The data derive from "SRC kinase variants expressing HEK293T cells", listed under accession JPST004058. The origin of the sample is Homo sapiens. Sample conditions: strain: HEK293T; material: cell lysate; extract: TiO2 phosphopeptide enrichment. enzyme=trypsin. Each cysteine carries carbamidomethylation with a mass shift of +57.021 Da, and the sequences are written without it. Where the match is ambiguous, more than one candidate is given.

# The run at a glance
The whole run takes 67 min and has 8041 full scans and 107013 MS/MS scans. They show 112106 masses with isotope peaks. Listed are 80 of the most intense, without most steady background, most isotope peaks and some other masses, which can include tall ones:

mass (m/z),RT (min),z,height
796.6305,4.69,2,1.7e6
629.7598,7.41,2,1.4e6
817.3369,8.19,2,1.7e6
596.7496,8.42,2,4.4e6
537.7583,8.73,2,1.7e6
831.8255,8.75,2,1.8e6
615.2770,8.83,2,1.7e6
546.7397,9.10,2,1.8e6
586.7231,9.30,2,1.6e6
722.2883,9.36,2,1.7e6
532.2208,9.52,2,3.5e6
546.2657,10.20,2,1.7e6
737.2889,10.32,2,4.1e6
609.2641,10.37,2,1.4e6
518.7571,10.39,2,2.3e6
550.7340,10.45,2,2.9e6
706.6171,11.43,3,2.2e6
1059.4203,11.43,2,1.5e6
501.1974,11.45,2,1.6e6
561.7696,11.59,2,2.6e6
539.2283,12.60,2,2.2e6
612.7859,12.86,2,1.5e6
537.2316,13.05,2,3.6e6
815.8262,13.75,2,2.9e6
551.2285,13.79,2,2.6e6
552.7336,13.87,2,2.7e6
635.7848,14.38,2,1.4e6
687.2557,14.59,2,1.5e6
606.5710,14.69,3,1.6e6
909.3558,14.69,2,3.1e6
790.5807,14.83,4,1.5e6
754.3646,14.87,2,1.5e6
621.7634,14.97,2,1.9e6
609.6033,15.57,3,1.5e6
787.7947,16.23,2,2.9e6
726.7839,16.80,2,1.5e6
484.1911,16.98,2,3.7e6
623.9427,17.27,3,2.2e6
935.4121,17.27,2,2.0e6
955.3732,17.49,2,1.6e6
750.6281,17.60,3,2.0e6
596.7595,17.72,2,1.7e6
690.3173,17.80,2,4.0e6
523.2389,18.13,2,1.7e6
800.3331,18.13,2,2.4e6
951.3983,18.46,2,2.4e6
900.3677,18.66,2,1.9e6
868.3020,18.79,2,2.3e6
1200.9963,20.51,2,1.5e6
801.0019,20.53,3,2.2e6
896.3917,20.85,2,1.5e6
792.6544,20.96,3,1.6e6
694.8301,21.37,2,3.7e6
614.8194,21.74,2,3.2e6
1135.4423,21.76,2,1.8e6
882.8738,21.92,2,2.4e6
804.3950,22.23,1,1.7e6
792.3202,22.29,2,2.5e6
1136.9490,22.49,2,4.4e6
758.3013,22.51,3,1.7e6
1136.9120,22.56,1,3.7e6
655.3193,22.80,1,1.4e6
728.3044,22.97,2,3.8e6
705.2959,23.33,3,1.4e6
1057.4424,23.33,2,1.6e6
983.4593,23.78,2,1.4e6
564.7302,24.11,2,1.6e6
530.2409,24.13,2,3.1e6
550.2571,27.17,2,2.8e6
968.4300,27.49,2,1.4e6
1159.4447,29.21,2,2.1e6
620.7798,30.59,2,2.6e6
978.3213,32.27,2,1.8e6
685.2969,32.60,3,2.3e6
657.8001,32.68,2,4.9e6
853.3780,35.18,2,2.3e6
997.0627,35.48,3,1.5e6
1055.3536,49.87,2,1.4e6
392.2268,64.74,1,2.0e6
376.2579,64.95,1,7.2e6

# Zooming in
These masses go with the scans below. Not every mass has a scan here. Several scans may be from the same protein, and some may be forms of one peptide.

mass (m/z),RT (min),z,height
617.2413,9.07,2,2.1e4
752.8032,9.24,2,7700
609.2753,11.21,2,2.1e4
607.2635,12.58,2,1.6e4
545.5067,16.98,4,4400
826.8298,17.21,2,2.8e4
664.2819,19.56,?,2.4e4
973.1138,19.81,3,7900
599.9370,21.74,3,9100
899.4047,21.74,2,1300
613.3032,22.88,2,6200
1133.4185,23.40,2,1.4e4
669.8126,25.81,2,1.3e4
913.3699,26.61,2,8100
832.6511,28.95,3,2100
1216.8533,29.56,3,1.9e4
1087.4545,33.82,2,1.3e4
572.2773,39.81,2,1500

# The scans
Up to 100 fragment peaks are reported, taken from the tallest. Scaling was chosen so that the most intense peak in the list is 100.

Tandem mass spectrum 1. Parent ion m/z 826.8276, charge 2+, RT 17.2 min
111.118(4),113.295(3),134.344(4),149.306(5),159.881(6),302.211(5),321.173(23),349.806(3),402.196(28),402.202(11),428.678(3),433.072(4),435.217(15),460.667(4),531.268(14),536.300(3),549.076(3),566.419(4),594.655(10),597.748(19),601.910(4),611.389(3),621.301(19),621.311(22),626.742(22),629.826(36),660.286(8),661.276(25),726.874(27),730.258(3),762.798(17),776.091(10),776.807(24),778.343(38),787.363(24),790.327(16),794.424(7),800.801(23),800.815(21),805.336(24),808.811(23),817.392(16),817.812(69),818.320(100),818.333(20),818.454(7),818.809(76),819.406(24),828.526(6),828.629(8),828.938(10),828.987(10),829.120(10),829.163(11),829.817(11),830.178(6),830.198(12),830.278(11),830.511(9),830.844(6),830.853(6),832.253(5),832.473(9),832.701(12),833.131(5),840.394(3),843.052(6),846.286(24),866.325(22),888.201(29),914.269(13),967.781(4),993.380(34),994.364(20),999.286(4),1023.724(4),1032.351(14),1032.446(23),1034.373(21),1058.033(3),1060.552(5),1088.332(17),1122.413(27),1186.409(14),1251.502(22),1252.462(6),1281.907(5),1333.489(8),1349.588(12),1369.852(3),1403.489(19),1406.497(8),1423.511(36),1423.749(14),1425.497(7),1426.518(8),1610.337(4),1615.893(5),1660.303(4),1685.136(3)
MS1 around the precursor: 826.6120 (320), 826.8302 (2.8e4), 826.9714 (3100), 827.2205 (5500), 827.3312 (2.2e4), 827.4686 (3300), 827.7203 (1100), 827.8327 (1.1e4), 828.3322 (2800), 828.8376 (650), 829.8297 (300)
Ranked matches:
#1 TKGDEEEY[Phospho]WNSSK (prob. 99%)
Annotation:
| m/z | ion |
|---|---|
| 321.173 | y3+ |
| 402.196 | b4+ |
| 435.217 | y4+ |
| 621.301 | y5+ |
| 660.286 | b6+ |
| 817.812 | prec-H2O++ |
| 818.320 | prec-NH3++ |
| 993.380 | y7+ |
| 1032.351 | b8+ |
| 1122.413 | y8+ |
| 1406.497 | y11-NH3+ |
| 1423.511 | y11+ |

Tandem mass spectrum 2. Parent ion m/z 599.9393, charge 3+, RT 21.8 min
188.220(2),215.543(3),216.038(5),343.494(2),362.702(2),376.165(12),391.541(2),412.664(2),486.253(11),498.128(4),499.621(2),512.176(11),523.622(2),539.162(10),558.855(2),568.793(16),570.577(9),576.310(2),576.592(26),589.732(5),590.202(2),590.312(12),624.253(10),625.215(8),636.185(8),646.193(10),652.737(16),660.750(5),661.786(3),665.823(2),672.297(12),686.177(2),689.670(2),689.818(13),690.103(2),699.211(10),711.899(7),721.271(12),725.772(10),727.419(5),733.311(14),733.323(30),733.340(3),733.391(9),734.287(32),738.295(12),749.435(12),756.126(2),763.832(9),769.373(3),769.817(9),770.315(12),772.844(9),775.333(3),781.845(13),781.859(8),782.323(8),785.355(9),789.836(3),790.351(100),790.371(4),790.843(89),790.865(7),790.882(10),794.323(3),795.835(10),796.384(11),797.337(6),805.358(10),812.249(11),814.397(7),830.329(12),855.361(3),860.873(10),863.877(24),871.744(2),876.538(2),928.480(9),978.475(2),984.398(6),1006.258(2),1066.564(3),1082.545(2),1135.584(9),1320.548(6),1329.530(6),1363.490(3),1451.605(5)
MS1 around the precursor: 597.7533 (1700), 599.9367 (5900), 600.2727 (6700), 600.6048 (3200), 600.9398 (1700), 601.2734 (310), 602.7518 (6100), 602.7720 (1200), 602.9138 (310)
Ranked matches:
#1 AFNSY[Phospho]AHLSHSQDIK (prob. 99%)
Annotation:
| m/z | ion |
|---|---|
| 486.253 | y4-NH3+ |
| 539.162 | int. SY[Phospho]AH |
| 590.312 | y5+ |
| 646.193 | b5-NH3+ |
| 689.818 | y11++ |
| 733.323 | y12++ |
| 769.817 | b13++ |
| 770.315 | b13++ isotope |
| 781.845 | y13-NH3++ |
| 790.351 | y13++ |
| 796.384 | y7-H2O+ |
| 814.397 | y7+ |
| 855.361 | y14-NH3++ |
| 863.877 | y14++ |
| 984.398 | b8+ |
| 1135.584 | y10+ |

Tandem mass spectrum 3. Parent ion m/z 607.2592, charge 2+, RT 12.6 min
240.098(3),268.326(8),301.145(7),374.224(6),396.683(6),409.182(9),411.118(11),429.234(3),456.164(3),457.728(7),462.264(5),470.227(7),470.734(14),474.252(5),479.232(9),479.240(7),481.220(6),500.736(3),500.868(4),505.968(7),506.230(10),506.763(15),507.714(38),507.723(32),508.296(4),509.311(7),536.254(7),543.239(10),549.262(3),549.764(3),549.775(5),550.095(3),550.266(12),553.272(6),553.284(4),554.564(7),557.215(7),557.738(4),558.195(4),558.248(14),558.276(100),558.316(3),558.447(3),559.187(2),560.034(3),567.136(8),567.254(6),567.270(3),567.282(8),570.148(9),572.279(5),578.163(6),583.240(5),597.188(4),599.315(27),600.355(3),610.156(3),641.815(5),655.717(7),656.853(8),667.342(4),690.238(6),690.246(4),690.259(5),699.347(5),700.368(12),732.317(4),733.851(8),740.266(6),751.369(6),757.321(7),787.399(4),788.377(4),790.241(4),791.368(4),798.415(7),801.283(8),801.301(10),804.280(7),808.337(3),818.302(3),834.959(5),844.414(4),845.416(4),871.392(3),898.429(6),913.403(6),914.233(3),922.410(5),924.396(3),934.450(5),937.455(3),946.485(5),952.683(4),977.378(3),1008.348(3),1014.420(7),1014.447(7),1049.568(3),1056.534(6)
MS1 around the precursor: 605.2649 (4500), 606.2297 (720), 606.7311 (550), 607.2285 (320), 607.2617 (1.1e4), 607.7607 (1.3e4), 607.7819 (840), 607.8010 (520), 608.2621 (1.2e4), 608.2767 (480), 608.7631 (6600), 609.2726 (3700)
Ranked matches:
#1 ASST[Phospho]STPEPTR (prob. 40%)
#2 ASS[Phospho]TSTPEPTR (prob. 35%)
#3 AS[Phospho]STSTPEPTR (prob. 10%)
Same sequence; the site is what is uncertain.
Annotation for the first candidate:
| m/z | ion |
|---|---|
| 479.232 | y9-H3PO4++ |
| 558.276 | prec-H3PO4++ |
| 597.188 | b6-H2O+ |
| 599.315 | y5+ |
| 700.368 | y6+ |
| 787.399 | y7+ |

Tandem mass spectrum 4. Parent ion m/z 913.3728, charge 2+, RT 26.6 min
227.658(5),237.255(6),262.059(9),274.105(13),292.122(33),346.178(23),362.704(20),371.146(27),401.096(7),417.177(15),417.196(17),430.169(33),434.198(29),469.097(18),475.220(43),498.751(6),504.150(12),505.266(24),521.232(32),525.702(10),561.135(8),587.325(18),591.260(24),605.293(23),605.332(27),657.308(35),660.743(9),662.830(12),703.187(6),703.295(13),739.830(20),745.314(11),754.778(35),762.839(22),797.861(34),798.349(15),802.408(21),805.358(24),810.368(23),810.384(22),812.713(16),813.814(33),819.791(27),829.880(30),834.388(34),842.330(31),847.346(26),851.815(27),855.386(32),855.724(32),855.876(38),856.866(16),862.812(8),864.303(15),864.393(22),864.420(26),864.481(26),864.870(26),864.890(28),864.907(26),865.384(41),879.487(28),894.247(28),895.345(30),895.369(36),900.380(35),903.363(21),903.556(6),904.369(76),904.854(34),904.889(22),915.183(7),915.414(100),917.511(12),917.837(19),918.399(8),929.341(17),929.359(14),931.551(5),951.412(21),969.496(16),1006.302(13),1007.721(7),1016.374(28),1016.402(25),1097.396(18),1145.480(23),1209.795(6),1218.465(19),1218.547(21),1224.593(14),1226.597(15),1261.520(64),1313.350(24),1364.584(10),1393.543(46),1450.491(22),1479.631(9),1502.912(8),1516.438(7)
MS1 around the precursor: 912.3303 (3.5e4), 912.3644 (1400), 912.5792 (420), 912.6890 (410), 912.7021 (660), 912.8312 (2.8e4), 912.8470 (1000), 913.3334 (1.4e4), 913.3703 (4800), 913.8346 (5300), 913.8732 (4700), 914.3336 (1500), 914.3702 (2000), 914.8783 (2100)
Ranked matches:
#1 AAGFSSSTTSTS[Phospho]WEGNR (prob. 50%)
#2 AAGFSSSTTST[Phospho]SWEGNR (prob. 30%)
#3 AAGFSSSTTS[Phospho]TSWEGNR (prob. 15%)
Same sequence; the site is what is uncertain.
Annotation for the first candidate:
| m/z | ion |
|---|---|
| 346.178 | y3+ |
| 434.198 | b5+ |
| 475.220 | y4+ |
| 521.232 | b6+ |
| 810.368 | b9+ |
| 813.814 | y14++ |
| 842.330 | y15++ |
| 904.369 | prec-H2O++ |
| 904.854 | prec-NH3++ |
| 918.399 | y8-H3PO4+ |
| 929.359 | y7+ |
| 1016.374 | y8+ |
| 1218.465 | y10+ |

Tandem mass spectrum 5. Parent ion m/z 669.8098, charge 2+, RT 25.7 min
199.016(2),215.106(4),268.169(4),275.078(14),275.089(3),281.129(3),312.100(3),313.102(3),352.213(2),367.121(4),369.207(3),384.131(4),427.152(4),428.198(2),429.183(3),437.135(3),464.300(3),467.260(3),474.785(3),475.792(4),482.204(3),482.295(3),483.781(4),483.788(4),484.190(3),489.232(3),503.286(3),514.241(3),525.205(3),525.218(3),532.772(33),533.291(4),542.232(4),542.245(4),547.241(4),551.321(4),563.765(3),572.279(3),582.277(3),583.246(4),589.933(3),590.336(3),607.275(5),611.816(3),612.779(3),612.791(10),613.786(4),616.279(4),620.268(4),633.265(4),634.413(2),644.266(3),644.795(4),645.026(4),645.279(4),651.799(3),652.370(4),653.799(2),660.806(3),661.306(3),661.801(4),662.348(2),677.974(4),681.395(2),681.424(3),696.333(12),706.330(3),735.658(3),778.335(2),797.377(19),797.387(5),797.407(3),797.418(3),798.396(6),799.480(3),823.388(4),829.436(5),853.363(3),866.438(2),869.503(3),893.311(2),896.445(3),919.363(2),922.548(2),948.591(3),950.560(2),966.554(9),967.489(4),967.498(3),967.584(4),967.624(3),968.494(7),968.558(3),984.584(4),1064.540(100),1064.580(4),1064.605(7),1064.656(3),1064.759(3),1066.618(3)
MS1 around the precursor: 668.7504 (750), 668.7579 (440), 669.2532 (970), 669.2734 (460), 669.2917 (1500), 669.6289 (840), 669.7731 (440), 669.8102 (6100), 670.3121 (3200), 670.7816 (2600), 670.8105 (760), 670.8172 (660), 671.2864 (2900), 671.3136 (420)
Ranked matches:
#1 NCPAVTLTS[Phospho]PAK (prob. 95%)
Annotation:
| m/z | ion |
|---|---|
| 275.078 | b2+ |
| 428.198 | int. CPAV |
| 482.204 | y4+ |
| 482.295 | int. PAVTL |
| 483.788 | y10-H3PO4++ |
| 514.241 | a5+ |
| 525.218 | b5-NH3+ |
| 532.772 | y10++ |
| 542.245 | b5+ |
| 583.246 | y5+ |
| 612.791 | y11++ |
| 660.806 | prec-H2O++ |
| 661.306 | prec-NH3++ |
| 696.333 | y6+ |
| 797.377 | y7+ |
| 869.503 | y9-H3PO4+ |
| 896.445 | y8+ |
| 966.554 | y10-H3PO4+ |
| 967.489 | y9+ |
| 1064.540 | y10+ |

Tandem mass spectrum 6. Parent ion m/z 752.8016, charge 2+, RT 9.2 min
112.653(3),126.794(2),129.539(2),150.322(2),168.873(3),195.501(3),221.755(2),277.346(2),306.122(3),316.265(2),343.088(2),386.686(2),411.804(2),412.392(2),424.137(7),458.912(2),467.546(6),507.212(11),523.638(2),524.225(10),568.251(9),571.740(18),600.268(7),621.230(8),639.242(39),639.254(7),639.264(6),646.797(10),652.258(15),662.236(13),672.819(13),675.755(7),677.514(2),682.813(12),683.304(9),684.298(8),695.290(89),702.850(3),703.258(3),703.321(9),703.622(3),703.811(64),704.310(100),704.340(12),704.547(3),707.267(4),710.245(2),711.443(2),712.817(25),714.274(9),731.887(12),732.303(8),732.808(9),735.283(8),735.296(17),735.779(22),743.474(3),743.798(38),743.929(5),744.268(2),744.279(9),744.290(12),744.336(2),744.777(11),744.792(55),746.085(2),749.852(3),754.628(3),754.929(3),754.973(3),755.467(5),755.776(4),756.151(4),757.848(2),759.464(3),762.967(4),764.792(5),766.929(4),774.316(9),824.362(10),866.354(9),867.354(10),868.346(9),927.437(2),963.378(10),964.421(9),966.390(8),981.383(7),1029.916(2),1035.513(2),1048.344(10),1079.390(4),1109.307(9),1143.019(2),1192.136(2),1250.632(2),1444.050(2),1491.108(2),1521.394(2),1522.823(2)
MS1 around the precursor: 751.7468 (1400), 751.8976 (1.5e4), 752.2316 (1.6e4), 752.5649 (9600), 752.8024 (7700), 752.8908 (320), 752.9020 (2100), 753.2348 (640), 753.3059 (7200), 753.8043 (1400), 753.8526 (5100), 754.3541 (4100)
Ranked matches:
#1 DRHDDY[Phospho]YRER (prob. 55%)
#2 DRHDDYY[Phospho]RER (prob. 20%)
Same sequence; the site is what is uncertain.
Annotation for the first candidate:
| m/z | ion |
|---|---|
| 524.225 | b4+ |
| 621.230 | b5-H2O+ |
| 639.254 | b5+ |
| 695.290 | y9++ |
| 703.811 | prec-H3PO4++ |
| 704.310 | prec-H3PO4++ isotope |
| 743.798 | prec-H2O++ |
| 744.290 | prec-NH3++ |
| 866.354 | y5+ |
| 867.354 | y5+ isotope |
| 963.378 | y6-H2O+ |
| 981.383 | y6+ |
| 1079.390 | y7-NH3+ |

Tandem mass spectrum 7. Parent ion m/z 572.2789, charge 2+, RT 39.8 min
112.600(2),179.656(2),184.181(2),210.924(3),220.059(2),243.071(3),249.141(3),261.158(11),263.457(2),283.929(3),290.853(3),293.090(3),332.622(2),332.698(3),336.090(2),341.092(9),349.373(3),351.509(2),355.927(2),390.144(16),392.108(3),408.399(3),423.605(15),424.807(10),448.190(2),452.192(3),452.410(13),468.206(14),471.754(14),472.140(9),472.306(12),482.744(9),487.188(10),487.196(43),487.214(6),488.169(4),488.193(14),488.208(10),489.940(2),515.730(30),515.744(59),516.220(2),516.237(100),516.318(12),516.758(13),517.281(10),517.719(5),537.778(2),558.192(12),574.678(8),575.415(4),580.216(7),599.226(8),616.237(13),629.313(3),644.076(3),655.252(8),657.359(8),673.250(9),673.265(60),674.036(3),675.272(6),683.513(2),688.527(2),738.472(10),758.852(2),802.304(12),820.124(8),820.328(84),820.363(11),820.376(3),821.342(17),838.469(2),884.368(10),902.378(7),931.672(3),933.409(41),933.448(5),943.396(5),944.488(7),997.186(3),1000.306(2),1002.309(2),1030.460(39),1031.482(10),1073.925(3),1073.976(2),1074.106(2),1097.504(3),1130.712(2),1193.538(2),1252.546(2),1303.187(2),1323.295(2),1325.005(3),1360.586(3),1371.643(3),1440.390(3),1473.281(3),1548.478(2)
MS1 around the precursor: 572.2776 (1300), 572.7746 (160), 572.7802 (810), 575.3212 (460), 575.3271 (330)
Ranked matches:
#1 IPLFGEPY[Phospho]K (prob. 99%)
Annotation:
| m/z | ion |
|---|---|
| 390.144 | y2+ |
| 487.196 | y3+ |
| 515.730 | y8++ |
| 616.237 | y4+ |
| 655.252 | y5-H2O+ |
| 657.359 | b6+ |
| 673.265 | y5+ |
| 802.304 | y6-H2O+ |
| 820.328 | y6+ |
| 933.409 | y7+ |
| 1030.460 | y8+ |

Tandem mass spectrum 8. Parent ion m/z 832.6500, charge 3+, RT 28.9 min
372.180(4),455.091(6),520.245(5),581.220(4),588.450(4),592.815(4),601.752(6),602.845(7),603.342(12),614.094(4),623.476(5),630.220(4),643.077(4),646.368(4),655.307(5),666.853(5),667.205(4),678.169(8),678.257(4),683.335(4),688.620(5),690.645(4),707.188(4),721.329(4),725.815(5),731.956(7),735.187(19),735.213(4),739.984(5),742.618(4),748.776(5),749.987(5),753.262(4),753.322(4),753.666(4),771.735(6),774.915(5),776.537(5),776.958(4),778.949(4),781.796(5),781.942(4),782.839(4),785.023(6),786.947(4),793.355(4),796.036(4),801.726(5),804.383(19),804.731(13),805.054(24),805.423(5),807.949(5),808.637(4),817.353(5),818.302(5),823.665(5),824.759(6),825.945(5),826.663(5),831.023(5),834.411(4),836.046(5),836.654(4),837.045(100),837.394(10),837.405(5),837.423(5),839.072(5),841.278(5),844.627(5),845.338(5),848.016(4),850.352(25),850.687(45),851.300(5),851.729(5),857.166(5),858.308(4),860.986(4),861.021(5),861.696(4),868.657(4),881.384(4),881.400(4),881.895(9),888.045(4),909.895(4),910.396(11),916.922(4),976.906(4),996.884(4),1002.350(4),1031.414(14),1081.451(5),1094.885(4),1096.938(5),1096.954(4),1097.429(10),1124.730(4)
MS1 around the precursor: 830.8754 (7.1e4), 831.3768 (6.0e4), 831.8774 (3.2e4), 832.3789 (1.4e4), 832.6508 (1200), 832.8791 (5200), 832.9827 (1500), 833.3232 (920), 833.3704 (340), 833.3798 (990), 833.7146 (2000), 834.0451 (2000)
Ranked matches:
#1 DGMMY[Phospho]GPPVGTY[Phospho]HDPSAQEAGR (prob. 55%)
Annotation:
| m/z | ion |
|---|---|
| 678.169 | b5+ |
| 735.187 | b6+ |
| 841.278 | b14++ |
| 881.384 | y16++ |
| 909.895 | y17++ |
| 1031.414 | y18++ |
| 1096.938 | y19++ |

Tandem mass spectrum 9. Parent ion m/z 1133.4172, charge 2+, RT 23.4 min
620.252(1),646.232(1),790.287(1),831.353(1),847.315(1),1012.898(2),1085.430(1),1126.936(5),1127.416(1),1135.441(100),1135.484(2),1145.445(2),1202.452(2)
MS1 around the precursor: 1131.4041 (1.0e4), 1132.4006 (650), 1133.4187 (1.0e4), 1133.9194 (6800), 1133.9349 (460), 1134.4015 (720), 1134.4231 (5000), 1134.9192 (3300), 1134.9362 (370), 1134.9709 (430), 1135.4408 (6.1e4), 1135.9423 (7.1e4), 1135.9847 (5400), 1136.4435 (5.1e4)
Ranked matches:
#1 SPMAESLDGGCSSSS[Phospho]EDQGER (prob. 15%)
#2 SPMAESLDGGCSSS[Phospho]SEDQGER (prob. 15%)
#3 SPMAESLDGGCSS[Phospho]SSEDQGER (prob. 15%)
#4 SPMAESLDGGCS[Phospho]SSSEDQGER (prob. 15%)
Same sequence; the site is what is uncertain.
Annotation for the first candidate:
| m/z | ion |
|---|---|
| 831.353 | b8+ |

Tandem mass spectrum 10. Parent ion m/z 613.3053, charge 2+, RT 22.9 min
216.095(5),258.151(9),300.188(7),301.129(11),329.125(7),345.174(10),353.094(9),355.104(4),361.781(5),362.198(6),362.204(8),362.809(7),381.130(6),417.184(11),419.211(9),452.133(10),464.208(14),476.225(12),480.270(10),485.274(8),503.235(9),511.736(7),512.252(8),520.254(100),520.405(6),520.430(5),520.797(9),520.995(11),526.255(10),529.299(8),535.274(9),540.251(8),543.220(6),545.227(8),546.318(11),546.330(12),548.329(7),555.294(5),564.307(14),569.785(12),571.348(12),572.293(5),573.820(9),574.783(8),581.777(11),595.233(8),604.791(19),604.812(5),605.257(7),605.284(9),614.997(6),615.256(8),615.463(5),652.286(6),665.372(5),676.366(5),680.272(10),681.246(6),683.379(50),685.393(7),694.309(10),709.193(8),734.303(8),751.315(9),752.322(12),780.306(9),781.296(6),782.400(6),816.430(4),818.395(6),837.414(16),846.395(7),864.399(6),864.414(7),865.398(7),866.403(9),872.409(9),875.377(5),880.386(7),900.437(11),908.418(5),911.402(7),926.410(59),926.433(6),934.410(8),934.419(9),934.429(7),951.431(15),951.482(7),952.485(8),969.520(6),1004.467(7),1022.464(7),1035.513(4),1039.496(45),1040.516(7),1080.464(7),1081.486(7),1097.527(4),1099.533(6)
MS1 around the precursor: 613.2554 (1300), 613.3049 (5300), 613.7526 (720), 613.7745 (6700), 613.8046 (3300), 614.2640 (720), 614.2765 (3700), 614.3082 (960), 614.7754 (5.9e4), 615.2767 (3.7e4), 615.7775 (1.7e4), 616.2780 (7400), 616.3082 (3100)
Ranked matches:
#1 SVIY[Phospho]HALSQK (prob. 99%)
Annotation:
| m/z | ion |
|---|---|
| 300.188 | b3+ |
| 345.174 | y3-NH3+ |
| 362.204 | y3+ |
| 452.133 | int. Y[Phospho]HA |
| 476.225 | b8++ |
| 511.736 | y8-NH3++ |
| 520.254 | y8++ |
| 529.299 | y5-NH3+ |
| 540.251 | b9++ |
| 543.220 | b4+ |
| 546.330 | y5+ |
| 564.307 | prec-H3PO4++ |
| 569.785 | y9++ |
| 604.791 | prec-NH3++ |
| 652.286 | a5+ |
| 665.372 | y6-H2O+ |
| 680.272 | b5+ |
| 683.379 | y6+ |
| 751.315 | b6+ |
| 846.395 | b7-H2O+ |
| 864.399 | b7+ |
| 926.410 | y7+ |
| 951.431 | b8+ |
| 1022.464 | y8-NH3+ |
| 1039.496 | y8+ |

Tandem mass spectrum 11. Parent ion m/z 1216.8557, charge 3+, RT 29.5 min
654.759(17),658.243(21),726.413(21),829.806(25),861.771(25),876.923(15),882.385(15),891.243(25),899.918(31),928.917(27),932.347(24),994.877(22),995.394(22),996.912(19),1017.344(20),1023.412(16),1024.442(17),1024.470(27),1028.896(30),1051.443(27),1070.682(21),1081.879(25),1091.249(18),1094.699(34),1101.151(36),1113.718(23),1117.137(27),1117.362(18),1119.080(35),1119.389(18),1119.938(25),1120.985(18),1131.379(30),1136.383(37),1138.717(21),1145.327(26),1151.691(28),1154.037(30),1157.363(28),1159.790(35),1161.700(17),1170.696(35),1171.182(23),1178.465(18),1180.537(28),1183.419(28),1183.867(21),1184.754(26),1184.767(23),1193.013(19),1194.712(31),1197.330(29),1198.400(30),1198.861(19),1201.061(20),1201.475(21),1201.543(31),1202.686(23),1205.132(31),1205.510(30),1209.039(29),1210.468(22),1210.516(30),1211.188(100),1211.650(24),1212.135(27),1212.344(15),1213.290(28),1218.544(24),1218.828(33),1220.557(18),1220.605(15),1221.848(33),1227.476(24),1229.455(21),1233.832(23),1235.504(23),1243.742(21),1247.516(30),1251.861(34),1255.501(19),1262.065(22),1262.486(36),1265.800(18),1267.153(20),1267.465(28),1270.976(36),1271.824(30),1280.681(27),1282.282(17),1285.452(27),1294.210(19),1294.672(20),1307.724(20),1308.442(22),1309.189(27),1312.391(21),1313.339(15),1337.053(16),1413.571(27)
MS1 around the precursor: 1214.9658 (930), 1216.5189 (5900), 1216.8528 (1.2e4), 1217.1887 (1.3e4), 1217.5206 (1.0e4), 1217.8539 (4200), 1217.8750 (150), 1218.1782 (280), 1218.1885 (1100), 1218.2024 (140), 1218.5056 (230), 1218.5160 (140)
Ranked matches: unidentified

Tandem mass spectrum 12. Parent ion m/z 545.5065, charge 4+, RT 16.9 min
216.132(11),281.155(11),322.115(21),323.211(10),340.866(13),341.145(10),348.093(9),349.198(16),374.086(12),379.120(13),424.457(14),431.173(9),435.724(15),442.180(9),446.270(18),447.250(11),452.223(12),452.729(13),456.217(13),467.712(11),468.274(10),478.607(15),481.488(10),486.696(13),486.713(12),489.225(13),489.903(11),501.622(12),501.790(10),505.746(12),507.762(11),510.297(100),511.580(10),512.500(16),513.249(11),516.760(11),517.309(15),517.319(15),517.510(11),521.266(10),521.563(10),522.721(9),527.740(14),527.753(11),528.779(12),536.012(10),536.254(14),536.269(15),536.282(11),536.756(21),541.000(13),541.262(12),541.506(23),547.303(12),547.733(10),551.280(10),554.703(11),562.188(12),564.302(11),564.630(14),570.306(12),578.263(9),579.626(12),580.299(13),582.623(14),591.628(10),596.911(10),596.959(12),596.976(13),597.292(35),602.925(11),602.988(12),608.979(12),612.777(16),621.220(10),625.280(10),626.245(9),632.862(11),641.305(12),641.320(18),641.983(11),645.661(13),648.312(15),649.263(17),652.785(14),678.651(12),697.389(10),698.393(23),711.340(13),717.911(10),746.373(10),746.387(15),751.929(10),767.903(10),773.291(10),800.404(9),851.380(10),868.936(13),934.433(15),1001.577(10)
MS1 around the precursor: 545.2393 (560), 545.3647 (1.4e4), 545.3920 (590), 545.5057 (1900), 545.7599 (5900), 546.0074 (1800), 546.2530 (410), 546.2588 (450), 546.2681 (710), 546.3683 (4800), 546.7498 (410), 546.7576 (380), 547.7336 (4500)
Ranked matches: none found

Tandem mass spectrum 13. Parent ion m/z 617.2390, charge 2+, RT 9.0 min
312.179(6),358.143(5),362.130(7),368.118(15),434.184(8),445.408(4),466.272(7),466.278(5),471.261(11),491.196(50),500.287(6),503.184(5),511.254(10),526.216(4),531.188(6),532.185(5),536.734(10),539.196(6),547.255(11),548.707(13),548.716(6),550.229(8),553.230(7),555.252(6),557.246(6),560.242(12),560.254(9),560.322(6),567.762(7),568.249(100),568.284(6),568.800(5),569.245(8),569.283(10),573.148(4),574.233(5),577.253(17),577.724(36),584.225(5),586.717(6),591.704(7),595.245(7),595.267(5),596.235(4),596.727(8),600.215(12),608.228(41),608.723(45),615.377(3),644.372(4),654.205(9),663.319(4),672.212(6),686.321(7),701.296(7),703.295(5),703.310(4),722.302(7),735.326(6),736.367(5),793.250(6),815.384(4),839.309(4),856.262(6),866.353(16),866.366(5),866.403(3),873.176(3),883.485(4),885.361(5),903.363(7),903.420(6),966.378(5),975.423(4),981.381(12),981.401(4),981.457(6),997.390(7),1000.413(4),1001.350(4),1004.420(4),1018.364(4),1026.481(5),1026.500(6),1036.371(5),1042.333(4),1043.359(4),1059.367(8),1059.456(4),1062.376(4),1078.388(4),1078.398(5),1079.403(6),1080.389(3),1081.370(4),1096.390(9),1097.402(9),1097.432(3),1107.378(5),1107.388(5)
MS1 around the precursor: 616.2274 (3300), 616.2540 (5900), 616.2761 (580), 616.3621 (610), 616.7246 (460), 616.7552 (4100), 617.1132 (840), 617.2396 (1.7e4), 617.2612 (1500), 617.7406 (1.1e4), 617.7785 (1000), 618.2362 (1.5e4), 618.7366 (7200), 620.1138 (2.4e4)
Ranked matches:
#1 HDDYY[Phospho]RER (prob. 75%)
#2 HDDY[Phospho]YRER (prob. 20%)
Same sequence; the site is what is uncertain.
Annotation for the first candidate:
| m/z | ion |
|---|---|
| 368.118 | b3+ |
| 491.196 | y6++ |
| 503.184 | a4+ |
| 531.188 | b4+ |
| 548.707 | y7++ |
| 568.249 | prec-H3PO4++ |
| 608.228 | prec-H2O++ |
| 608.723 | prec-NH3++ |
| 703.295 | y4+ |
| 866.353 | y5+ |
| 981.381 | y6+ |
| 1042.333 | b7-NH3+ |
| 1059.367 | b7+ |
| 1078.398 | y7-H2O+ |
| 1079.403 | y7-NH3+ |
| 1096.390 | y7+ |
| 1097.402 | y7+ isotope |

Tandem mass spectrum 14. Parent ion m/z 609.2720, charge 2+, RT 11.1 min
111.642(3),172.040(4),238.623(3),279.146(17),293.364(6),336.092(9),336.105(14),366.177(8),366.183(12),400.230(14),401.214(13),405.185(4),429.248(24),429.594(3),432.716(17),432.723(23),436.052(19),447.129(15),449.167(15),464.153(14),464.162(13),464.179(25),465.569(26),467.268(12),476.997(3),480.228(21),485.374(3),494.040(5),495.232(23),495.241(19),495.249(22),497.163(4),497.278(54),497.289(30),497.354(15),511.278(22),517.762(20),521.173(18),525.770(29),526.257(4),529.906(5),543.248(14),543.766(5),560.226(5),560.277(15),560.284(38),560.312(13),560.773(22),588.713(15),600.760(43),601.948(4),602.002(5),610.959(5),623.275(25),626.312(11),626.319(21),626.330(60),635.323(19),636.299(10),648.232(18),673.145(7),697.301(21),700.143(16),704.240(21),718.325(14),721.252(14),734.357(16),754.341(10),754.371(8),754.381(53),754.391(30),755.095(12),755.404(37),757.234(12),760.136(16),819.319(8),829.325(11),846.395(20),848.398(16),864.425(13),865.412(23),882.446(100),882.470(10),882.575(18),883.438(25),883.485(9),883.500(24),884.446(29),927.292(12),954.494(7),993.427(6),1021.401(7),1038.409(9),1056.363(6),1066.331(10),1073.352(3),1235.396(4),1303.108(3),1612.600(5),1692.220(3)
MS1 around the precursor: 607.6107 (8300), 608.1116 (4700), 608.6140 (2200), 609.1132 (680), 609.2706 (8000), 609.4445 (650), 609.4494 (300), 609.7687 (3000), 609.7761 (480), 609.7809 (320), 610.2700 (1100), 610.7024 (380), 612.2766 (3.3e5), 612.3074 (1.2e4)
Ranked matches:
#1 S[Phospho]PAQQEPPQR (prob. 99%)
Annotation:
| m/z | ion |
|---|---|
| 336.092 | b3+ |
| 366.177 | b4-H3PO4+ |
| 400.230 | y3+ |
| 432.723 | y7-H2O++ |
| 447.129 | b4-NH3+ |
| 464.153 | b4+ |
| 497.278 | y4+ |
| 525.770 | y9++ |
| 560.277 | prec-H3PO4++ |
| 600.760 | prec-NH3++ |
| 623.275 | b6-H3PO4+ |
| 626.330 | y5+ |
| 704.240 | b6-NH3+ |
| 721.252 | b6+ |
| 754.381 | y6+ |
| 864.425 | y7-H2O+ |
| 865.412 | y7-NH3+ |
| 882.446 | y7+ |

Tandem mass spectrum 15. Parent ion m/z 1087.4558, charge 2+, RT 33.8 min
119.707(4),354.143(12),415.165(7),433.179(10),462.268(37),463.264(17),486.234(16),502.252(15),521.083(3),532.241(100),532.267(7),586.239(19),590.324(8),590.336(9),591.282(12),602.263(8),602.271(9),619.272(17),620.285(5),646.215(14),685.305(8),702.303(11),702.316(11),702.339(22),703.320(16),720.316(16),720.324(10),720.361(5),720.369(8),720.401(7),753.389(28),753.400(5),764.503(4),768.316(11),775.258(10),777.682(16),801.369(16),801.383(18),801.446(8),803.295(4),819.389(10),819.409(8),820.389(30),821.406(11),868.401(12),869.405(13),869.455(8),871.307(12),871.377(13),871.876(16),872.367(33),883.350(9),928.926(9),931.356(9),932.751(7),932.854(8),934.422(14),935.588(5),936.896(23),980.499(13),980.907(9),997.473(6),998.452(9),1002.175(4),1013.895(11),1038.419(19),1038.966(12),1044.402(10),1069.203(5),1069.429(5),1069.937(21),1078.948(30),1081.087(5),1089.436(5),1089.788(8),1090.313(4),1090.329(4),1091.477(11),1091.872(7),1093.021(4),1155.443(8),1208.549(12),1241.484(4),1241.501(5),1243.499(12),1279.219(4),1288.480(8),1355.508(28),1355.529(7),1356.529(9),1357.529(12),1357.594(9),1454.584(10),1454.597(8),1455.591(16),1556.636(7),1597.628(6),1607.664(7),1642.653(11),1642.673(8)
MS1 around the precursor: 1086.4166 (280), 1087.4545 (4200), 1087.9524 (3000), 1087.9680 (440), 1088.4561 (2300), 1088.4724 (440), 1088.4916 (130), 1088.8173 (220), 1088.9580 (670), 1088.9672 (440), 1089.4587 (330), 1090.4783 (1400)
Ranked matches:
#1 VDSMVSTVDY[Phospho]EDYQSVTR (prob. 99%)
Annotation:
| m/z | ion |
|---|---|
| 415.165 | b4-H2O+ |
| 433.179 | b4+ |
| 462.268 | y4+ |
| 532.241 | b5+ |
| 590.324 | y5+ |
| 591.282 | a6+ |
| 619.272 | b6+ |
| 702.316 | b7-H2O+ |
| 720.324 | b7+ |
| 753.389 | y6+ |
| 801.383 | b8-H2O+ |
| 819.389 | b8+ |
| 868.401 | y7+ |
| 871.377 | y14++ |
| 871.876 | y14++ isotope |
| 934.422 | b9+ |
| 936.896 | y15++ |
| 997.473 | y8+ |
| 1078.948 | prec-NH3++ |
| 1288.480 | b11-H2O+ |
| 1355.508 | y10+ |
| 1454.584 | y11+ |
| 1455.591 | y11+ isotope |
| 1642.673 | y13+ |

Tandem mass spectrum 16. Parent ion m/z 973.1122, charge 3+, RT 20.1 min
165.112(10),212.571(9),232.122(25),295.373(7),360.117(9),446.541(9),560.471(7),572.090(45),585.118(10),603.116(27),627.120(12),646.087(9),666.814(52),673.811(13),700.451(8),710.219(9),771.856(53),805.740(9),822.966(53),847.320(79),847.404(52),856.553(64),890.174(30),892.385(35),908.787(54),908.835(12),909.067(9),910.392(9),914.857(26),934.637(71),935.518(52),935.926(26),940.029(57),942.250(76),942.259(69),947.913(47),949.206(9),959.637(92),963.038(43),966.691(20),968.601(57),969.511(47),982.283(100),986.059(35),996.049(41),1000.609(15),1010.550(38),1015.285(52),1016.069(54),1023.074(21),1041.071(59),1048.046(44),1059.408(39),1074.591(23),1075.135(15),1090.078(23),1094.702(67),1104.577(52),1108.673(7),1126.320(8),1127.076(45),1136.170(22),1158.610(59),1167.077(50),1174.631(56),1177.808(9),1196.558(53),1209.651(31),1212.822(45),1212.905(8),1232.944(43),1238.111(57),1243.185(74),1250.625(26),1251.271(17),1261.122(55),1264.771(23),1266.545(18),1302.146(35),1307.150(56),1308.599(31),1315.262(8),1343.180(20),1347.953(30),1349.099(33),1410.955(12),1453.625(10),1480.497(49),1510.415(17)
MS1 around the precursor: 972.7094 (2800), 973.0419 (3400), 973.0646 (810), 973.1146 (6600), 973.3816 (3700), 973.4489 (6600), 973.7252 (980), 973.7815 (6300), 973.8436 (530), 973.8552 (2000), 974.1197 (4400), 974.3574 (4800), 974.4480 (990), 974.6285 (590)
Ranked matches: no peptide assigned

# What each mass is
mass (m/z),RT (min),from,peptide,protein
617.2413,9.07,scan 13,HDDYY[Phospho]RER (site uncertain),CPSF6
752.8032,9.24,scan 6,DRHDDY[Phospho]YRER (uncertain),"CPSF6, if the peptide is right"
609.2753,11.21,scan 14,S[Phospho]PAQQEPPQR,AFF1 (or a close relative)
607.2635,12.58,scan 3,ASST[Phospho]STPEPTR (site uncertain),ENAH
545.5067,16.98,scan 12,unlabelled,-
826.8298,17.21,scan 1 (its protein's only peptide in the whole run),TKGDEEEY[Phospho]WNSSK,VIPAS39 (rests on one peptide)
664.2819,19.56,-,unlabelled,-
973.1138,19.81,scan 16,unlabelled,-
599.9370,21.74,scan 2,AFNSY[Phospho]AHLSHSQDIK,TCF20
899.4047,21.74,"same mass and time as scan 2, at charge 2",AFNSY[Phospho]AHLSHSQDIK,TCF20
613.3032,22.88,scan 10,SVIY[Phospho]HALSQK,POP4
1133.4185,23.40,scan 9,SPMAESLDGGCSSSS[Phospho]EDQGER (only a guess),"TCF20, if the peptide is right"
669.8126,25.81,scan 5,NCPAVTLTS[Phospho]PAK,TCF20
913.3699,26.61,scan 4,AAGFSSSTTSTS[Phospho]WEGNR (site uncertain),DHX29
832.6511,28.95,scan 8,DGMMY[Phospho]GPPVGTY[Phospho]HDPSAQEAGR (uncertain),"TCF20, if the peptide is right"
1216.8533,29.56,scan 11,unlabelled,-
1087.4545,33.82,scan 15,VDSMVSTVDY[Phospho]EDYQSVTR,ATR
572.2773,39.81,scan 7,IPLFGEPY[Phospho]K,AFF1 (or a close relative)

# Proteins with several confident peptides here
- Scans 2 and 5: 2 peptides of Transcription factor 20 (TCF20, Q9UGU0). These scans cover residues 1295-1309 and 1327-1338 of its 1960 residues. Scans 8 and 9 may belong here too.
- Scans 7 and 14: 2 peptides of Isoform 2 of AF4/FMR2 family member 1 (AFF1, P51825-2). These scans cover residues 45-53 and 595-604 of its 1218 residues. Each could also come from a close relative.